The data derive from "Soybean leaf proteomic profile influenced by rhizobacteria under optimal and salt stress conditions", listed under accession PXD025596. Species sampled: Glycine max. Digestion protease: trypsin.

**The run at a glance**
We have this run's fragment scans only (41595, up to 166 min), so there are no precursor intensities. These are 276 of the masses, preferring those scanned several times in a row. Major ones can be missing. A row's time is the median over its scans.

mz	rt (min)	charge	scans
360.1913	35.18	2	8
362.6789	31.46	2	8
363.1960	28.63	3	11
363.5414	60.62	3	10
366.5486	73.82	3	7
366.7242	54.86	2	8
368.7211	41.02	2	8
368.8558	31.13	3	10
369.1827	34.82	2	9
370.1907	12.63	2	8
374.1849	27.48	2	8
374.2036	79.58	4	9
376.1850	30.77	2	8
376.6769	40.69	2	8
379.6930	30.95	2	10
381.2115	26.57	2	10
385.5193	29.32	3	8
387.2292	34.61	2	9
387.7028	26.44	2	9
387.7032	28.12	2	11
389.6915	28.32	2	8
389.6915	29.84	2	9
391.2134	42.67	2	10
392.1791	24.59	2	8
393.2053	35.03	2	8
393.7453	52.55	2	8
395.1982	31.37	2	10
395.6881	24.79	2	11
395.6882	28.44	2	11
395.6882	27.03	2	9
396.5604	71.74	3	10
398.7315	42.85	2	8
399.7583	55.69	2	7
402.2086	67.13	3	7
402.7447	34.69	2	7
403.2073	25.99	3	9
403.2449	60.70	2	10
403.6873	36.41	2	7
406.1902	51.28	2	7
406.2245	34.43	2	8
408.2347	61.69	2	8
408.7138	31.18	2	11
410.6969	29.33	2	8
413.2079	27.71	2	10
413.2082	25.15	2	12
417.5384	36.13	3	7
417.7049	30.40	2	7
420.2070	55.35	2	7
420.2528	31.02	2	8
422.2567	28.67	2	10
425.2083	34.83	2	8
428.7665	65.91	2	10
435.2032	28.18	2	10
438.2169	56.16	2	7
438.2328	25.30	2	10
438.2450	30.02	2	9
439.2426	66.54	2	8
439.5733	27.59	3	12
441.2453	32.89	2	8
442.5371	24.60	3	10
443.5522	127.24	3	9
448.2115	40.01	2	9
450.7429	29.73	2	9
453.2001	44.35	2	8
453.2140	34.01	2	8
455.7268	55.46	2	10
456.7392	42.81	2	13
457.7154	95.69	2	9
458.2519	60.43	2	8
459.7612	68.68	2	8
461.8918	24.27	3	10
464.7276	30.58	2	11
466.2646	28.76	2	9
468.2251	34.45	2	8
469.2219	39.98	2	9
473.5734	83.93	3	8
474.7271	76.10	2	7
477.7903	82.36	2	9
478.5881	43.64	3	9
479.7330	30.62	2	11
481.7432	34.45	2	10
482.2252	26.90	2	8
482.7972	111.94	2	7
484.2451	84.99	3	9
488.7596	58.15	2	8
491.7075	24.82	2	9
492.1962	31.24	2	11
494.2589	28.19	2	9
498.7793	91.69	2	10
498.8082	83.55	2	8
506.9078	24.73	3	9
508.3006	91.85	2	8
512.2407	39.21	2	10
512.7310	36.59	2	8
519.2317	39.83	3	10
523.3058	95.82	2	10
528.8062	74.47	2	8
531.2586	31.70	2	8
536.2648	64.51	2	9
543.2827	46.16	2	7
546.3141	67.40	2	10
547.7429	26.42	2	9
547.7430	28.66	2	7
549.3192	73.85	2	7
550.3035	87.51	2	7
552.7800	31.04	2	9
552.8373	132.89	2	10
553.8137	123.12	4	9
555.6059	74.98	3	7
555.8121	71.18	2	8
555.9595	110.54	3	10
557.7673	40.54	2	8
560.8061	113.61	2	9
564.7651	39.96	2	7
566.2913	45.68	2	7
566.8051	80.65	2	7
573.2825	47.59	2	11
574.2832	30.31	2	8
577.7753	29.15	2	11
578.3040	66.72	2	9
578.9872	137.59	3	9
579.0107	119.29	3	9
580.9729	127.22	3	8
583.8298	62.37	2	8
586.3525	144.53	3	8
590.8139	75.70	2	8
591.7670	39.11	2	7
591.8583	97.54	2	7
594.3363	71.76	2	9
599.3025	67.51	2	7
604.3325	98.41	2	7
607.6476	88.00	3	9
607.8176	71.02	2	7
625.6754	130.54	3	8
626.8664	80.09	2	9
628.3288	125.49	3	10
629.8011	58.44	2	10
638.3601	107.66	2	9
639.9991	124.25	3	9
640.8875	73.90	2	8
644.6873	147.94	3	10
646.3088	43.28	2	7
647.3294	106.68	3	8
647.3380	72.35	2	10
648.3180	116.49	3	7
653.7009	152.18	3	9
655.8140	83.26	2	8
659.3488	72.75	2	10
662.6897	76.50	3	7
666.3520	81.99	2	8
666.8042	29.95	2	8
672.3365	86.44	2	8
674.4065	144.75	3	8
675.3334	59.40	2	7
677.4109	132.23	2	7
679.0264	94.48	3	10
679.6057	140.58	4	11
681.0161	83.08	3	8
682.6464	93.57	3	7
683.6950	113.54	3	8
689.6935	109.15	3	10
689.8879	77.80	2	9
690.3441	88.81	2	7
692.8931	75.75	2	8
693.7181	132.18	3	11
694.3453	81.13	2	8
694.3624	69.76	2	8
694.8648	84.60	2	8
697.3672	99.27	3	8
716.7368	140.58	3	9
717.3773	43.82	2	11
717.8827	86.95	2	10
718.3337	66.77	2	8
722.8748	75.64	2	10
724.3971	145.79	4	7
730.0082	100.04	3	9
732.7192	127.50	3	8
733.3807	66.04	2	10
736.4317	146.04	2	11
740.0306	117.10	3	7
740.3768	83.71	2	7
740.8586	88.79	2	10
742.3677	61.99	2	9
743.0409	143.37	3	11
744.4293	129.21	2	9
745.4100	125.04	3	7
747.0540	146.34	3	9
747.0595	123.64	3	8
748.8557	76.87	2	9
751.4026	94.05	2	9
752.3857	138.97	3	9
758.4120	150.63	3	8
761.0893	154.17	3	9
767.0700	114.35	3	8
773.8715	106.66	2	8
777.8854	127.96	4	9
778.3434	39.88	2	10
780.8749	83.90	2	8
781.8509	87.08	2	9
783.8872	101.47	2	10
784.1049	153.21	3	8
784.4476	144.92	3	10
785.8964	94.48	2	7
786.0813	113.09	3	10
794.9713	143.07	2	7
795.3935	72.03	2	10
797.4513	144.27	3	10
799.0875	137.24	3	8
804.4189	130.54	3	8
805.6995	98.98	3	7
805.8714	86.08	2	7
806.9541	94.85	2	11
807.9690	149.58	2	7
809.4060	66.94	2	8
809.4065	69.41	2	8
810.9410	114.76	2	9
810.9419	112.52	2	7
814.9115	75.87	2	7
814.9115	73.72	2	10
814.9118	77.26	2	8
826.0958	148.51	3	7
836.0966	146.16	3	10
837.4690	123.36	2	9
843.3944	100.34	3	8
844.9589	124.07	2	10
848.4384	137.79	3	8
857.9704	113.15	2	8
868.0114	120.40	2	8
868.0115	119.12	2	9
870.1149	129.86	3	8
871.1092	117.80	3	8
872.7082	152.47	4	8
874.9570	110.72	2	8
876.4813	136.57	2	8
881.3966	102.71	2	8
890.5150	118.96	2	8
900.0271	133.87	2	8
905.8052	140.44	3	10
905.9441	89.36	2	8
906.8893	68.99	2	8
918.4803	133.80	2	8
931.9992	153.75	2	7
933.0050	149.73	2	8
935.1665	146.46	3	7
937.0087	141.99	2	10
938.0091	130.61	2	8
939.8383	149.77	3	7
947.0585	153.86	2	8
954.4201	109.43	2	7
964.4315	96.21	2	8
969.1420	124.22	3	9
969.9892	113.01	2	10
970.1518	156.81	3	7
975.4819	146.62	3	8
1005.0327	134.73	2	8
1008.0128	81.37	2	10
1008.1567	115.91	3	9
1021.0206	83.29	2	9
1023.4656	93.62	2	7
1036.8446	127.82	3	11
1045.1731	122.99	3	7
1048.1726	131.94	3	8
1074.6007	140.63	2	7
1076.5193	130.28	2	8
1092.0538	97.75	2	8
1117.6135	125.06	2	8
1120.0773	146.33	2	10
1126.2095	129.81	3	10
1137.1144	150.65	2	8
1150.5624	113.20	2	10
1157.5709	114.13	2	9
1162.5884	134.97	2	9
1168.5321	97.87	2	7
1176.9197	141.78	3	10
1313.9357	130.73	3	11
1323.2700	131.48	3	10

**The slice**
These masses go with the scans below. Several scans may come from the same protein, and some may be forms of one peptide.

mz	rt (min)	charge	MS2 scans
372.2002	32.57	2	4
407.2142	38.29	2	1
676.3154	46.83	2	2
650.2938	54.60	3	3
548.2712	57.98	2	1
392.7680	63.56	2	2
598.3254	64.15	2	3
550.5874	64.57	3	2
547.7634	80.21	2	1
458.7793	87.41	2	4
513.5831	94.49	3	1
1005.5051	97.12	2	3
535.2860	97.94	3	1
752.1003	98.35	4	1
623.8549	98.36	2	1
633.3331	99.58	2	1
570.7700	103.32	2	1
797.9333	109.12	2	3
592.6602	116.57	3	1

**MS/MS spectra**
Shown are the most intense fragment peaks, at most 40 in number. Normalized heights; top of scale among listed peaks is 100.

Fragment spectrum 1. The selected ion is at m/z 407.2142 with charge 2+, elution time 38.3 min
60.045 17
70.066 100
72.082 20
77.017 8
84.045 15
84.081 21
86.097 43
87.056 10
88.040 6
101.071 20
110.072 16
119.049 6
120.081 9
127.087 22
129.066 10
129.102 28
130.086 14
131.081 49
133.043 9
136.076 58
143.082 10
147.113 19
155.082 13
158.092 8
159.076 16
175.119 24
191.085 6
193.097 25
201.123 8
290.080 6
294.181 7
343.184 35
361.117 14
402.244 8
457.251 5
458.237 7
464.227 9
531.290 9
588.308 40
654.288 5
Best hit: AGPGENLR [0.99]
Ion assignments:
  70.07 Imm-P
  84.05 Imm-E-H2O
  86.10 Imm-L/I
  87.06 Imm-N
  101.07 a2
  129.07 b2
  158.09 y1-NH3
  175.12 y1
  343.18 y6++
  402.24 y3
  531.29 y4
  588.31 y5

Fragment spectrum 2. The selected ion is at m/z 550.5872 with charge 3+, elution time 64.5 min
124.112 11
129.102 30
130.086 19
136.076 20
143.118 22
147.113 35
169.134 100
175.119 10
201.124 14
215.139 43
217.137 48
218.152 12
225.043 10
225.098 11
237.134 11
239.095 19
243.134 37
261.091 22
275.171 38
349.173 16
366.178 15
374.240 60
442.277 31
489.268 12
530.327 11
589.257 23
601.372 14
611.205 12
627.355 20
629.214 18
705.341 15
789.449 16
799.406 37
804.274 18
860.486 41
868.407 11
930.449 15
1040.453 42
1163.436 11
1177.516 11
Best hit: LMEVHGDYSEDVGAK [0.98]
Ion assignments:
  129.10 y1-H2O
  130.09 y1-NH3
  136.08 Imm-Y
  147.11 y1
  201.12 y2-NH3
  217.14 a2
  218.15 y2
  275.17 y3
  366.18 internal EVH
  374.24 y4
  489.27 y5
  589.26 y11++
  705.34 y7
  868.41 y8
  1040.45 y10
  1177.52 y11

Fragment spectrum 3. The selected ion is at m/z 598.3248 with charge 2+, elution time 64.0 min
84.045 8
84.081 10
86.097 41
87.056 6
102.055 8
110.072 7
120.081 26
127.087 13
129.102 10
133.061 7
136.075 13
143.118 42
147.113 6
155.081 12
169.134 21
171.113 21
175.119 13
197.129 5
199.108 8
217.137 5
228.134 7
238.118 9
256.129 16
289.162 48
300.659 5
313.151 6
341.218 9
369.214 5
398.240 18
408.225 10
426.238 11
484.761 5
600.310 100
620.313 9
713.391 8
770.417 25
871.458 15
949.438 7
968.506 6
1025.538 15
Best hit: AVGPTGLPVDNR [0.99]
Ion assignments:
  86.10 Imm-L/I
  87.06 Imm-N
  127.09 internal GP-CO
  143.12 a2
  155.08 internal GP
  169.13 internal PV-CO
  171.11 b2
  175.12 y1
  197.13 internal PV
  199.11 internal PT
  228.13 b3
  238.12 internal GPT-H2O
  256.13 internal GPT
  289.16 y2
  313.15 internal GPTG
  369.21 internal PTGL
  398.24 a5
  408.23 b5-H2O
  426.24 b5
  484.76 y9++
  600.31 y5
  713.39 y6
  770.42 y7
  871.46 y8
  968.51 y9
  1025.54 y10

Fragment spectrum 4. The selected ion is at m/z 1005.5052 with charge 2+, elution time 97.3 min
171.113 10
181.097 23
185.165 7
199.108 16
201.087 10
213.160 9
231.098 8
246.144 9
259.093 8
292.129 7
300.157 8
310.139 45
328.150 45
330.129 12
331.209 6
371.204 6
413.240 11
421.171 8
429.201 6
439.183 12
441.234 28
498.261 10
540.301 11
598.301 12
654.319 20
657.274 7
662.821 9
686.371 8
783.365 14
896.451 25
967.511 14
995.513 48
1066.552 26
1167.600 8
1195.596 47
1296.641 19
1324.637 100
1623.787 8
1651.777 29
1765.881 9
Best hit: VDRPADEIVAEEPTEIVGA [0.99]
Ion assignments:
  171.11 internal VA
  181.10 internal PT-H2O
  185.17 internal IV-CO
  199.11 internal PT
  201.09 internal AE
  213.16 internal IV
  231.10 internal TE
  246.14 y3
  259.09 internal EE
  300.16 internal VAE
  310.14 internal EPT-H2O
  328.15 internal EPT
  330.13 internal AEE
  371.20 b3
  413.24 internal EIVA
  429.20 internal ADEI
  441.23 internal PTEI
  498.26 b9++
  540.30 internal PTEIV
  598.30 b11++
  654.32 b6
  662.82 b12++
  686.37 y7
  783.37 b7
  896.45 b8
  995.51 b9
  1066.55 b10
  1167.60 a11
  1195.60 b11
  1296.64 a12
  1324.64 b12
  1623.79 a15
  1651.78 b15

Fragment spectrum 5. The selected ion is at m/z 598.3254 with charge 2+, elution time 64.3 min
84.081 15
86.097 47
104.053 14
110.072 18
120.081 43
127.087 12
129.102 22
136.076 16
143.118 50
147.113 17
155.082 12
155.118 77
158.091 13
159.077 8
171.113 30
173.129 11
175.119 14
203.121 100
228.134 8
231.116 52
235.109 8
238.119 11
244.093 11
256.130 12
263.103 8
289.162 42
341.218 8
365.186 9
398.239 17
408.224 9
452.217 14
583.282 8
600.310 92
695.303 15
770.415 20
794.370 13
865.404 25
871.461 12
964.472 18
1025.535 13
The same precursor as scan 3 and at about the same time. Shared peaks include that scan's b2, b3, y1, y2, y5, y7, y8 and y10.
Best hit: AVGPTGLPVDNR [0.99]
Ion assignments:
  86.10 Imm-L/I
  143.12 a2
  158.09 y1-NH3
  171.11 b2
  175.12 y1
  228.13 b3
  238.12 internal GPT-H2O
  256.13 internal GPT
  289.16 y2
  408.22 b5-H2O
  583.28 y5-NH3
  600.31 y5
  770.42 y7
  871.46 y8
  1025.54 y10
Probable second peptide in the scan: VMVAVNESSMK, 2+, precursor 597.80. Ions: y1 147.11, b2 231.12, y3 365.19, y4 452.22, y6 695.30, y7 794.37, y8 865.40, y9 964.47

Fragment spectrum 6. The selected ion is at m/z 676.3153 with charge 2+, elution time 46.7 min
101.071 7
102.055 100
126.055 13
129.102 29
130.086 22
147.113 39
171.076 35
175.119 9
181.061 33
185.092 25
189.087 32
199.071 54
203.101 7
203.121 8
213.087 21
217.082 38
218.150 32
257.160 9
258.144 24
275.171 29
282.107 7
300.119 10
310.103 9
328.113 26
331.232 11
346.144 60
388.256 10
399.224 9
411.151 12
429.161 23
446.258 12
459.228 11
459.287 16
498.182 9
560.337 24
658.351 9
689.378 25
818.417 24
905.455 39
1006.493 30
Best hit: ESETSEETALQK [0.99]
Ion assignments:
  101.07 Imm-Q
  102.06 a1
  129.10 y1-H2O
  130.09 y1-NH3
  147.11 y1
  189.09 a2
  199.07 b2-H2O
  217.08 b2
  257.16 y2-H2O
  258.14 y2-NH3
  275.17 y2
  328.11 b3-H2O
  388.26 y3
  429.16 b4-H2O
  459.29 y4
  560.34 y5
  689.38 y6
  818.42 y7
  905.46 y8
  1006.49 y9

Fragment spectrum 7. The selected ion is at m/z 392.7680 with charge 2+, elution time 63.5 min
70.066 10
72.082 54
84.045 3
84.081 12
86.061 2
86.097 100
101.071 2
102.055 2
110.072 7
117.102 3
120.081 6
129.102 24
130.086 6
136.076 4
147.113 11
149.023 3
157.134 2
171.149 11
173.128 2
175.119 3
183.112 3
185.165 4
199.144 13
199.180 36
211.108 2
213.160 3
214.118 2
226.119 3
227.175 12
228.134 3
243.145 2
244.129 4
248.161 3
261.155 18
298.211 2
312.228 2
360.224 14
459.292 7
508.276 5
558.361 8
Best hit: LLVVVNK [0.99]
Ion assignments:
  72.08 Imm-V
  84.08 Imm-K-NH3
  86.10 Imm-L/I
  129.10 y1-H2O
  130.09 y1-NH3
  147.11 y1
  171.15 internal VV-CO
  185.17 internal LV-CO
  199.14 internal VV
  199.18 a2
  213.16 internal LV
  214.12 internal VN
  227.18 b2
  243.15 y2-H2O
  244.13 y2-NH3
  261.16 y2
  298.21 internal VVV
  312.23 internal LVV
  360.22 y3
  459.29 y4
  558.36 y5

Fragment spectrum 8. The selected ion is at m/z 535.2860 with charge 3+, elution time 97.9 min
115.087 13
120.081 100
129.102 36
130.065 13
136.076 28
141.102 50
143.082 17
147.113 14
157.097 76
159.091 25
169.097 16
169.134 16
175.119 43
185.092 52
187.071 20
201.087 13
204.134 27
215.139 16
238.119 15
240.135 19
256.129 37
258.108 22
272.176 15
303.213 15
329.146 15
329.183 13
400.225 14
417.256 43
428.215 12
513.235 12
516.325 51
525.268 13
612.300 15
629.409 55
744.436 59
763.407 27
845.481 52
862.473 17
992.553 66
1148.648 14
Best hit: SPAAEGVFTDLVNKR [0.99]
Ion assignments:
  115.09 internal AA-CO
  120.08 Imm-F
  141.10 internal PA-CO
  143.08 internal AA
  157.10 a2
  169.10 internal PA
  175.12 y1
  185.09 b2
  187.07 internal EG
  201.09 internal AE
  238.12 b3-H2O
  240.14 internal PAA
  256.13 b3
  258.11 internal AEG
  303.21 y2
  329.15 internal AAEG
  417.26 y3
  513.24 b6
  516.33 y4
  525.27 internal PAAEGV
  612.30 b7
  629.41 y5
  744.44 y6
  845.48 y7
  992.55 y8
  1148.65 y10

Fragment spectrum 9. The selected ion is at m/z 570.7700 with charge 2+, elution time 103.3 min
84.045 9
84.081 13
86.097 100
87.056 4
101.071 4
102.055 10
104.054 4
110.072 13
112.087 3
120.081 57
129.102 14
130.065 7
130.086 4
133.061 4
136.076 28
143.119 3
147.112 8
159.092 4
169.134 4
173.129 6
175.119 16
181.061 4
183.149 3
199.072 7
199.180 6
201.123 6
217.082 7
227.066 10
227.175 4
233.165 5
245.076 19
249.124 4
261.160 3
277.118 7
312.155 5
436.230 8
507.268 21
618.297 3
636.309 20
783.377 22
Best hit: EDIFEAFNR [0.99]
Ion assignments:
  84.05 Imm-E-H2O
  86.10 Imm-L/I
  87.06 Imm-N
  102.06 a1
  112.09 Imm-R-NH3
  120.08 Imm-F
  175.12 y1
  217.08 a2
  227.07 b2-H2O
  233.17 internal IF-CO
  245.08 b2
  249.12 internal FE-CO
  261.16 internal IF
  277.12 internal FE
  436.23 y3
  507.27 y4
  618.30 y5-H2O
  636.31 y5
  783.38 y6

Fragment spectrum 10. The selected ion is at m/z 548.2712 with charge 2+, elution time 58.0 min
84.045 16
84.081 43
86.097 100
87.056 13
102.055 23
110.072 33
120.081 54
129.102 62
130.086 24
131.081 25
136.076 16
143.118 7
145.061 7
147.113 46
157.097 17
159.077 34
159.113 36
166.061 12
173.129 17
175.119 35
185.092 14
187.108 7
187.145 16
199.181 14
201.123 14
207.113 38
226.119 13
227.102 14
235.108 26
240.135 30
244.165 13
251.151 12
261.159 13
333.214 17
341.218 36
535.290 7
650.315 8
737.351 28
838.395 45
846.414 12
Best hit: ASVTSDMASVK [0.99]
Ion assignments:
  84.08 Imm-K-NH3
  129.10 y1-H2O
  130.09 y1-NH3
  131.08 a2
  147.11 y1
  159.08 b2
  240.14 b3-H2O
  333.21 y3
  535.29 y5
  650.32 y6
  737.35 y7
  838.40 y8

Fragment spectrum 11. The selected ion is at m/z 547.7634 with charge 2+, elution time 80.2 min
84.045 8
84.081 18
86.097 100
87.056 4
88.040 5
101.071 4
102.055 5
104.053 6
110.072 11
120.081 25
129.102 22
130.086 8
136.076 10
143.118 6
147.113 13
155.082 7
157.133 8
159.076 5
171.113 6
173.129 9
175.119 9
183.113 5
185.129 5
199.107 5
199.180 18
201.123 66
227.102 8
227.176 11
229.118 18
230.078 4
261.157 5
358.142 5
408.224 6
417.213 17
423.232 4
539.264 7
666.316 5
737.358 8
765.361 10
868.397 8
Best hit: DITPEMFNK [0.99]
Ion assignments:
  84.05 Imm-E-H2O
  84.08 Imm-K-NH3
  86.10 Imm-L/I
  87.06 Imm-N
  88.04 a1
  102.06 Imm-E
  104.05 Imm-M
  120.08 Imm-F
  129.10 y1-H2O
  130.09 y1-NH3
  147.11 y1
  171.11 internal TP-CO
  199.11 internal TP
  201.12 a2
  227.10 internal PE
  229.12 b2
  261.16 y2
  358.14 internal PEM
  408.22 y3
  539.26 y4
  765.36 y6
Probable second peptide in the scan: ILMAAGDTFR, 2+, precursor 547.79. Ions: y1 175.12, b2 227.18, y3 423.23, y6 666.32, y7 737.36, y8 868.40

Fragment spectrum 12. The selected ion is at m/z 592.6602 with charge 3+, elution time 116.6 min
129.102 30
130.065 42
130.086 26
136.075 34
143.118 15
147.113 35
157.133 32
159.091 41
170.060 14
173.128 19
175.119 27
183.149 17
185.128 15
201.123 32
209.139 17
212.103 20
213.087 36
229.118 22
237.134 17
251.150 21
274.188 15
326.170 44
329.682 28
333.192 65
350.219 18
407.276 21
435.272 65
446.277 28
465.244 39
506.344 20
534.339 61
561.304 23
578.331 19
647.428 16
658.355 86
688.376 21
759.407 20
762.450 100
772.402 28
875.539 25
Best hit: ALIHVLDLENPDLWK [0.99]
Ion assignments:
  129.10 y1-H2O
  130.09 y1-NH3
  147.11 y1
  157.13 a2
  159.09 Imm-W
  185.13 b2
  201.12 internal LD-CO
  209.14 internal HV-CO
  212.10 internal NP
  213.09 internal PD
  229.12 internal LD
  237.13 internal HV
  251.15 internal IH
  326.17 internal PDL
  329.68 y5++
  333.19 y2
  350.22 internal IHV
  407.28 a4
  435.27 b4
  446.28 y3
  465.24 internal HVLD
  506.34 a5
  534.34 b5
  561.30 y4
  647.43 b6
  658.36 y5
  762.45 b7
  772.40 y6
  875.54 b8

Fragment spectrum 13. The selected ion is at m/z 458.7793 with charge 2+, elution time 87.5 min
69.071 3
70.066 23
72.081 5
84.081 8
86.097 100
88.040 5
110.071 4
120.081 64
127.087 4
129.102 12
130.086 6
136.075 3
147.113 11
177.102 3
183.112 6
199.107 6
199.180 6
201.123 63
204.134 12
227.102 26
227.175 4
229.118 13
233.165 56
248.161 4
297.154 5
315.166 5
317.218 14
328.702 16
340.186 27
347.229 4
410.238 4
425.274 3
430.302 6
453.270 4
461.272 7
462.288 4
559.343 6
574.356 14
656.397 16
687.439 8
Best hit: FIPEIIGK [0.95]
Ion assignments:
  70.07 Imm-P
  84.08 Imm-K-NH3
  86.10 Imm-L/I
  120.08 Imm-F
  129.10 y1-H2O
  130.09 y1-NH3
  147.11 y1
  199.11 internal PE-CO
  199.18 internal II-CO
  204.13 y2
  227.10 internal PE
  227.18 internal II
  233.17 a2
  317.22 y3
  328.70 y6++
  340.19 internal IPE
  430.30 y4
  453.27 internal IPEI
  559.34 y5
  656.40 y6

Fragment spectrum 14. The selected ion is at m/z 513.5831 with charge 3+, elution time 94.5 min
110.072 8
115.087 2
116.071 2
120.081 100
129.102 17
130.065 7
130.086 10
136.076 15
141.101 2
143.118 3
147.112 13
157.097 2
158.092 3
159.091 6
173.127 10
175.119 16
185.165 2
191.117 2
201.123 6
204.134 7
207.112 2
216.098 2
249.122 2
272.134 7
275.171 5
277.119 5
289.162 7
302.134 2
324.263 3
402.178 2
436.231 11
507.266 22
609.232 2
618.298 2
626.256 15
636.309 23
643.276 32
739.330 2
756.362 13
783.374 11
Against scan 9, this peptide measures about 398.20 Da heavier. Recurring here: that scan's y1, y3, y4, y5 and y6. Shifted by that mass: that scan's b2 to 643.28 (b5 here).
Best hit: QNREDIFEAFNR [0.99]
Ion assignments:
  120.08 Imm-F
  158.09 y1-NH3
  175.12 y1
  249.12 internal FE-CO
  272.13 y2-NH3
  277.12 internal FE
  289.16 y2
  436.23 y3
  507.27 y4
  618.30 y5-H2O
  626.26 b5-NH3
  636.31 y5
  643.28 b5
  739.33 b6-NH3
  756.36 b6
  783.37 y6

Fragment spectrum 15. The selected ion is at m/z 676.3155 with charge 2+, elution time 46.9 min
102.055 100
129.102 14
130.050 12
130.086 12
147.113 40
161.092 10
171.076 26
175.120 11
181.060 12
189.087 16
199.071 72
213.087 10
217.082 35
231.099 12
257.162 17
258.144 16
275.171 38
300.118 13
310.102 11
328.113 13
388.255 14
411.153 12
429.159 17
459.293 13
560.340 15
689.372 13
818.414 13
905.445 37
The same precursor as scan 6 and at about the same time. Shared peaks include scan 6's b2, y1, y2, y3, y4 and y5.
Best hit: ESETSEETALQK [0.99]
Ion assignments:
  102.06 a1
  129.10 y1-H2O
  130.09 y1-NH3
  147.11 y1
  189.09 a2
  199.07 b2-H2O
  213.09 internal ET-H2O
  217.08 b2
  231.10 internal ET
  257.16 y2-H2O
  258.14 y2-NH3
  275.17 y2
  328.11 b3-H2O
  388.26 y3
  429.16 b4-H2O
  459.29 y4
  560.34 y5

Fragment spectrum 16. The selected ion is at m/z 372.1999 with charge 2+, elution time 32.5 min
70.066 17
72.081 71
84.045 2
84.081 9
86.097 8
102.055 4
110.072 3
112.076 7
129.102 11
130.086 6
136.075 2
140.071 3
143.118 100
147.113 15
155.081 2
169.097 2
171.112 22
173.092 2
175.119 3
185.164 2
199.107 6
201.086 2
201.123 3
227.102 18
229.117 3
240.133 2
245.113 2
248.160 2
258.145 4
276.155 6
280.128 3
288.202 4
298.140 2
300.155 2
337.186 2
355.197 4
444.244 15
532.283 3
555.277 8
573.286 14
Best hit: AVEAEPK [0.65]; alternatively AVEAPEK [0.15]
Ion assignments under the best match:
  70.07 Imm-P
  72.08 Imm-V
  84.05 Imm-E-H2O
  84.08 Imm-K-NH3
  102.06 Imm-E
  129.10 y1-H2O
  130.09 y1-NH3
  143.12 a2
  147.11 y1
  171.11 b2
  173.09 internal EA-CO
  199.11 internal EP-CO
  201.09 internal EA
  201.12 internal VE-CO
  227.10 internal EP
  229.12 internal VE
  280.13 internal AEP-H2O
  298.14 internal AEP
  300.16 b3
  355.20 y3-H2O
  444.24 y4
  555.28 y5-H2O
  573.29 y5

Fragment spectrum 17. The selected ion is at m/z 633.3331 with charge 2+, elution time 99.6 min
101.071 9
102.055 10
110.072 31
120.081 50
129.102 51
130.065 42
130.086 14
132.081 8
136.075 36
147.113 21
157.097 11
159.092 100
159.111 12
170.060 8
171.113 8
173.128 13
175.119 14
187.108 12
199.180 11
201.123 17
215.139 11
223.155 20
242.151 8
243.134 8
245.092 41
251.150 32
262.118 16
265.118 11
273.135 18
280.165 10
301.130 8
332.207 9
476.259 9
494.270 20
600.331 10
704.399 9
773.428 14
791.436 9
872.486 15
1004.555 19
Best hit: HLVGSPISVNWG [0.90]
Ion assignments:
  110.07 Imm-H
  159.09 Imm-W
  223.16 a2
  251.15 b2
  262.12 y2
  332.21 b3-H2O
  476.26 b5-H2O
  494.27 b5
  704.40 b7
  773.43 b8-H2O
  791.44 b8
  872.49 b9-H2O
  1004.56 b10

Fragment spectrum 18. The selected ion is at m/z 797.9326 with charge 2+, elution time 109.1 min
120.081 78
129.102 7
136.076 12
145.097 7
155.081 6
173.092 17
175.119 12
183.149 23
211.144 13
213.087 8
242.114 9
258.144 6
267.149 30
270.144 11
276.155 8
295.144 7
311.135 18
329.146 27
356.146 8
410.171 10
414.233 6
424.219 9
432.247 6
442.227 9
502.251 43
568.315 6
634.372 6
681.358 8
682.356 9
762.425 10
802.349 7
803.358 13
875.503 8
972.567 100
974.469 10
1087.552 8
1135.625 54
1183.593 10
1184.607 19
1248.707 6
Best hit: ATSSIYPLQNVFVR [0.99]
Ion assignments:
  120.08 Imm-F
  136.08 Imm-Y
  145.10 a2
  155.08 b2-H2O
  173.09 b2
  175.12 y1
  183.15 internal PL-CO
  211.14 internal PL
  242.11 b3-H2O
  329.15 b4-H2O
  442.23 b5-H2O
  568.32 y9++
  634.37 y5
  762.43 y6
  875.50 y7
  972.57 y8
  1135.63 y9
  1248.71 y10

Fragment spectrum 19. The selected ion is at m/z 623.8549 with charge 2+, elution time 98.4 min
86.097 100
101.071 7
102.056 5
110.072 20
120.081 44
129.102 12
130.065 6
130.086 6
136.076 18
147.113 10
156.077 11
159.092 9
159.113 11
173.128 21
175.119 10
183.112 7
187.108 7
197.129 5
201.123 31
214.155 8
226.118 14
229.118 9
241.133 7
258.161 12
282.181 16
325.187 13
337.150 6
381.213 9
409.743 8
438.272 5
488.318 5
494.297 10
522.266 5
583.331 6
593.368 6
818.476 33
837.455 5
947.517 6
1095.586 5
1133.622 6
Best hit: ISVEPQVLSFK [0.99]
Ion assignments:
  86.10 Imm-L/I
  101.07 Imm-Q
  102.06 Imm-E
  120.08 Imm-F
  129.10 y1-H2O
  130.09 y1-NH3
  147.11 y1
  159.11 internal SV-CO
  173.13 a2
  183.11 b2-H2O
  187.11 internal SV
  201.12 b2
  226.12 internal PQ
  229.12 internal VE
  282.18 b3-H2O
  325.19 internal PQV
  381.21 y3
  409.74 y7++
  438.27 internal PQVL
  494.30 y4
  593.37 y5
  818.48 y7
  947.52 y8
  1133.62 y10

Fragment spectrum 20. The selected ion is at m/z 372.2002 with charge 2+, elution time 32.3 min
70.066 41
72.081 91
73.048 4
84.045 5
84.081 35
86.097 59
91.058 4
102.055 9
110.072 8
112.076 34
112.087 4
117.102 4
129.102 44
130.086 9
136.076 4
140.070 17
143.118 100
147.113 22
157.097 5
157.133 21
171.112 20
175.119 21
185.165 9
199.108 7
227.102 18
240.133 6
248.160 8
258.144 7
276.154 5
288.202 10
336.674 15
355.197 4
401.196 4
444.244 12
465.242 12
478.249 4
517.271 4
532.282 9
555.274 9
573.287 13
Best hit: AVEAEPK [0.85]
Ion assignments:
  70.07 Imm-P
  72.08 Imm-V
  84.05 Imm-E-H2O
  84.08 Imm-K-NH3
  102.06 Imm-E
  129.10 y1-H2O
  130.09 y1-NH3
  143.12 a2
  147.11 y1
  171.11 b2
  199.11 internal EP-CO
  227.10 internal EP
  355.20 y3-H2O
  444.24 y4
  555.27 y5-H2O
  573.29 y5

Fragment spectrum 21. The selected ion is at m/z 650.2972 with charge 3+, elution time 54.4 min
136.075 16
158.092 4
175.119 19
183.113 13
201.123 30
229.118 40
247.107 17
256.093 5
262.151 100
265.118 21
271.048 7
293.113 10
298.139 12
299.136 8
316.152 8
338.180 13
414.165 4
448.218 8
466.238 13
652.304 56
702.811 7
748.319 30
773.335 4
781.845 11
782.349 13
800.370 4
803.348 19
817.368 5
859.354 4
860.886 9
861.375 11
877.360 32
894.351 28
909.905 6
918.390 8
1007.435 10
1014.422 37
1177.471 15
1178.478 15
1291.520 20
Best hit: IDSAGTINYHEGNEADSR [0.90]
Ion assignments:
  136.08 Imm-Y
  158.09 y1-NH3
  175.12 y1
  201.12 a2
  229.12 b2
  262.15 y2
  298.14 b3-H2O
  316.15 b3
  448.22 y4
  702.81 y12++
  748.32 y7
  773.34 y14-NH3++
  781.85 y14++
  782.35 y14++ isotope
  817.37 y15++
  859.35 y8-H2O
  860.89 y16++
  877.36 y8
  918.39 y17++
  1014.42 y9
  1177.47 y10
  1178.48 y10 isotope
  1291.52 y11

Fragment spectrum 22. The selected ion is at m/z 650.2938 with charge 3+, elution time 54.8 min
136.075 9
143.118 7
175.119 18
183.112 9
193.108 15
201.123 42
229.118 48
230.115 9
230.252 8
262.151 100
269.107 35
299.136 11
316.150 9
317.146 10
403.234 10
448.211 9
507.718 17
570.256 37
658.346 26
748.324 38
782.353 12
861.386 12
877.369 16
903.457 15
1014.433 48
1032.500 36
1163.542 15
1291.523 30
The same precursor as scan 21 and at about the same time. The peaks in common include scan 21's b3, y1, y2, y4, y7, y8, y9 and y11.
Best hit: IDSAGTINYHEGNEADSR [0.99]
Ion assignments:
  136.08 Imm-Y
  175.12 y1
  201.12 a2
  229.12 b2
  230.12 internal AGT
  262.15 y2
  316.15 b3
  317.15 internal SAGT
  448.21 y4
  507.72 y9++
  658.35 b7
  748.32 y7
  877.37 y8
  1014.43 y9
  1291.52 y11

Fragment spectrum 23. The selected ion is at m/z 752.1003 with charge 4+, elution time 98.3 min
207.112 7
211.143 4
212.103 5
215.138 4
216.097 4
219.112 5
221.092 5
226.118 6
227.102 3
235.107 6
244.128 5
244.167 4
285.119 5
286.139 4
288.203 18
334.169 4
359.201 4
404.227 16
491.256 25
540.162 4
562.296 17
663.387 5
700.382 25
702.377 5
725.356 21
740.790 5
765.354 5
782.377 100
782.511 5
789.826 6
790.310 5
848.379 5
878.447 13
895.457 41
Best hit: DDDGHGTHTSSTAAGSVVSGASLLGYASGTAR [0.90]
Ion assignments:
  207.11 internal YA-CO
  216.10 internal AGS
  221.09 internal GY
  226.12 internal TAA-H2O
  235.11 internal YA
  244.13 internal TAA
  404.23 y4
  491.26 y5
  540.16 b5
  562.30 y6
  725.36 y7
  765.35 y8-NH3
  782.38 y8
  789.83 b17-H2O++
  848.38 b18++
  878.45 y9-NH3
  895.46 y9

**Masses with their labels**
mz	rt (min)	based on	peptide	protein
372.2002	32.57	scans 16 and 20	AVEAEPK	Tr-type G domain-containing protein (A0A0R0K0Z8)
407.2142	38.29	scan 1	AGPGENLR	Tr-type G domain-containing protein (A0A0R0K0Z8)
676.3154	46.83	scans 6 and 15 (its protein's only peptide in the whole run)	ESETSEETALQK	AB hydrolase-1 domain-containing protein (I1MNE2) (rests on one peptide)
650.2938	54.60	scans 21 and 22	IDSAGTINYHEGNEADSR	acid phosphatase (A0A0R0H9Y5)
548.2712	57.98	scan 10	ASVTSDMASVK	a variant or close relative of Subtilisin-like protease (A0A0R4J5Q8)
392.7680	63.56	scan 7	LLVVVNK	Tr-type G domain-containing protein (A0A0R0K0Z8)
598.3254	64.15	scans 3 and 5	AVGPTGLPVDNR	Subtilisin-like protease (A0A0R4J5Q8)
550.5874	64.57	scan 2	LMEVHGDYSEDVGAK	Small ribosomal subunit protein eS1 (C6TI64)
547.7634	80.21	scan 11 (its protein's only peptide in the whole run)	DITPEMFNK	MSP domain-containing protein (I1JKU5) (rests on one peptide)
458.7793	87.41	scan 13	FIPEIIGK	Small ribosomal subunit protein eS1 (C6TI64)
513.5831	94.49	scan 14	QNREDIFEAFNR	acid phosphatase (A0A0R0H9Y5)
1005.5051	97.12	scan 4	VDRPADEIVAEEPTEIVGA	Small ribosomal subunit protein eS1 (C6TI64)
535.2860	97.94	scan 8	SPAAEGVFTDLVNKR	acid phosphatase (A0A0R0H9Y5)
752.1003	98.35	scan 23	DDDGHGTHTSSTAAGSVVSGASLLGYASGTAR	Subtilisin-like protease (A0A0R4J5Q8)
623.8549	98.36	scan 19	ISVEPQVLSFK	Subtilisin-like protease (A0A0R4J5Q8)
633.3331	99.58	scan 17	HLVGSPISVNWG	Subtilisin-like protease (A0A0R4J5Q8)
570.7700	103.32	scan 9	EDIFEAFNR	acid phosphatase (A0A0R0H9Y5)
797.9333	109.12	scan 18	ATSSIYPLQNVFVR	Small ribosomal subunit protein eS1 (C6TI64)
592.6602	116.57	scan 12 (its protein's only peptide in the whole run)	ALIHVLDLENPDLWK	Succinate dehydrogenase assembly factor 2, mitochondrial (C6T1X3) (rests on one peptide)

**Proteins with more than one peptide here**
- Scans 1, 7 and 20: 3 peptides of Tr-type G domain-containing protein (LOC100784412, A0A0R0K0Z8). These scans cover residues 53-59, 222-228 and 365-372 of its 505 residues. Scan 16 may belong here too.
- Scans 2, 4, 13 and 18: 4 peptides of Small ribosomal subunit protein eS1 (LOC100813273, C6TI64). These scans cover residues 188-195, 200-213 and 228-261 of its 261 residues.
- Scans 3, 5, 10, 17, 19 and 23: 5 peptides of Subtilisin-like protease (LOC100776647, A0A0R4J5Q8) or of its close relatives.
- Scans 8, 9, 14, 21 and 22: 4 peptides of acid phosphatase (GLYMA_12G086800, A0A0R0H9Y5). These scans cover residues 85-99, 107-124 and 160-171 of its 241 residues.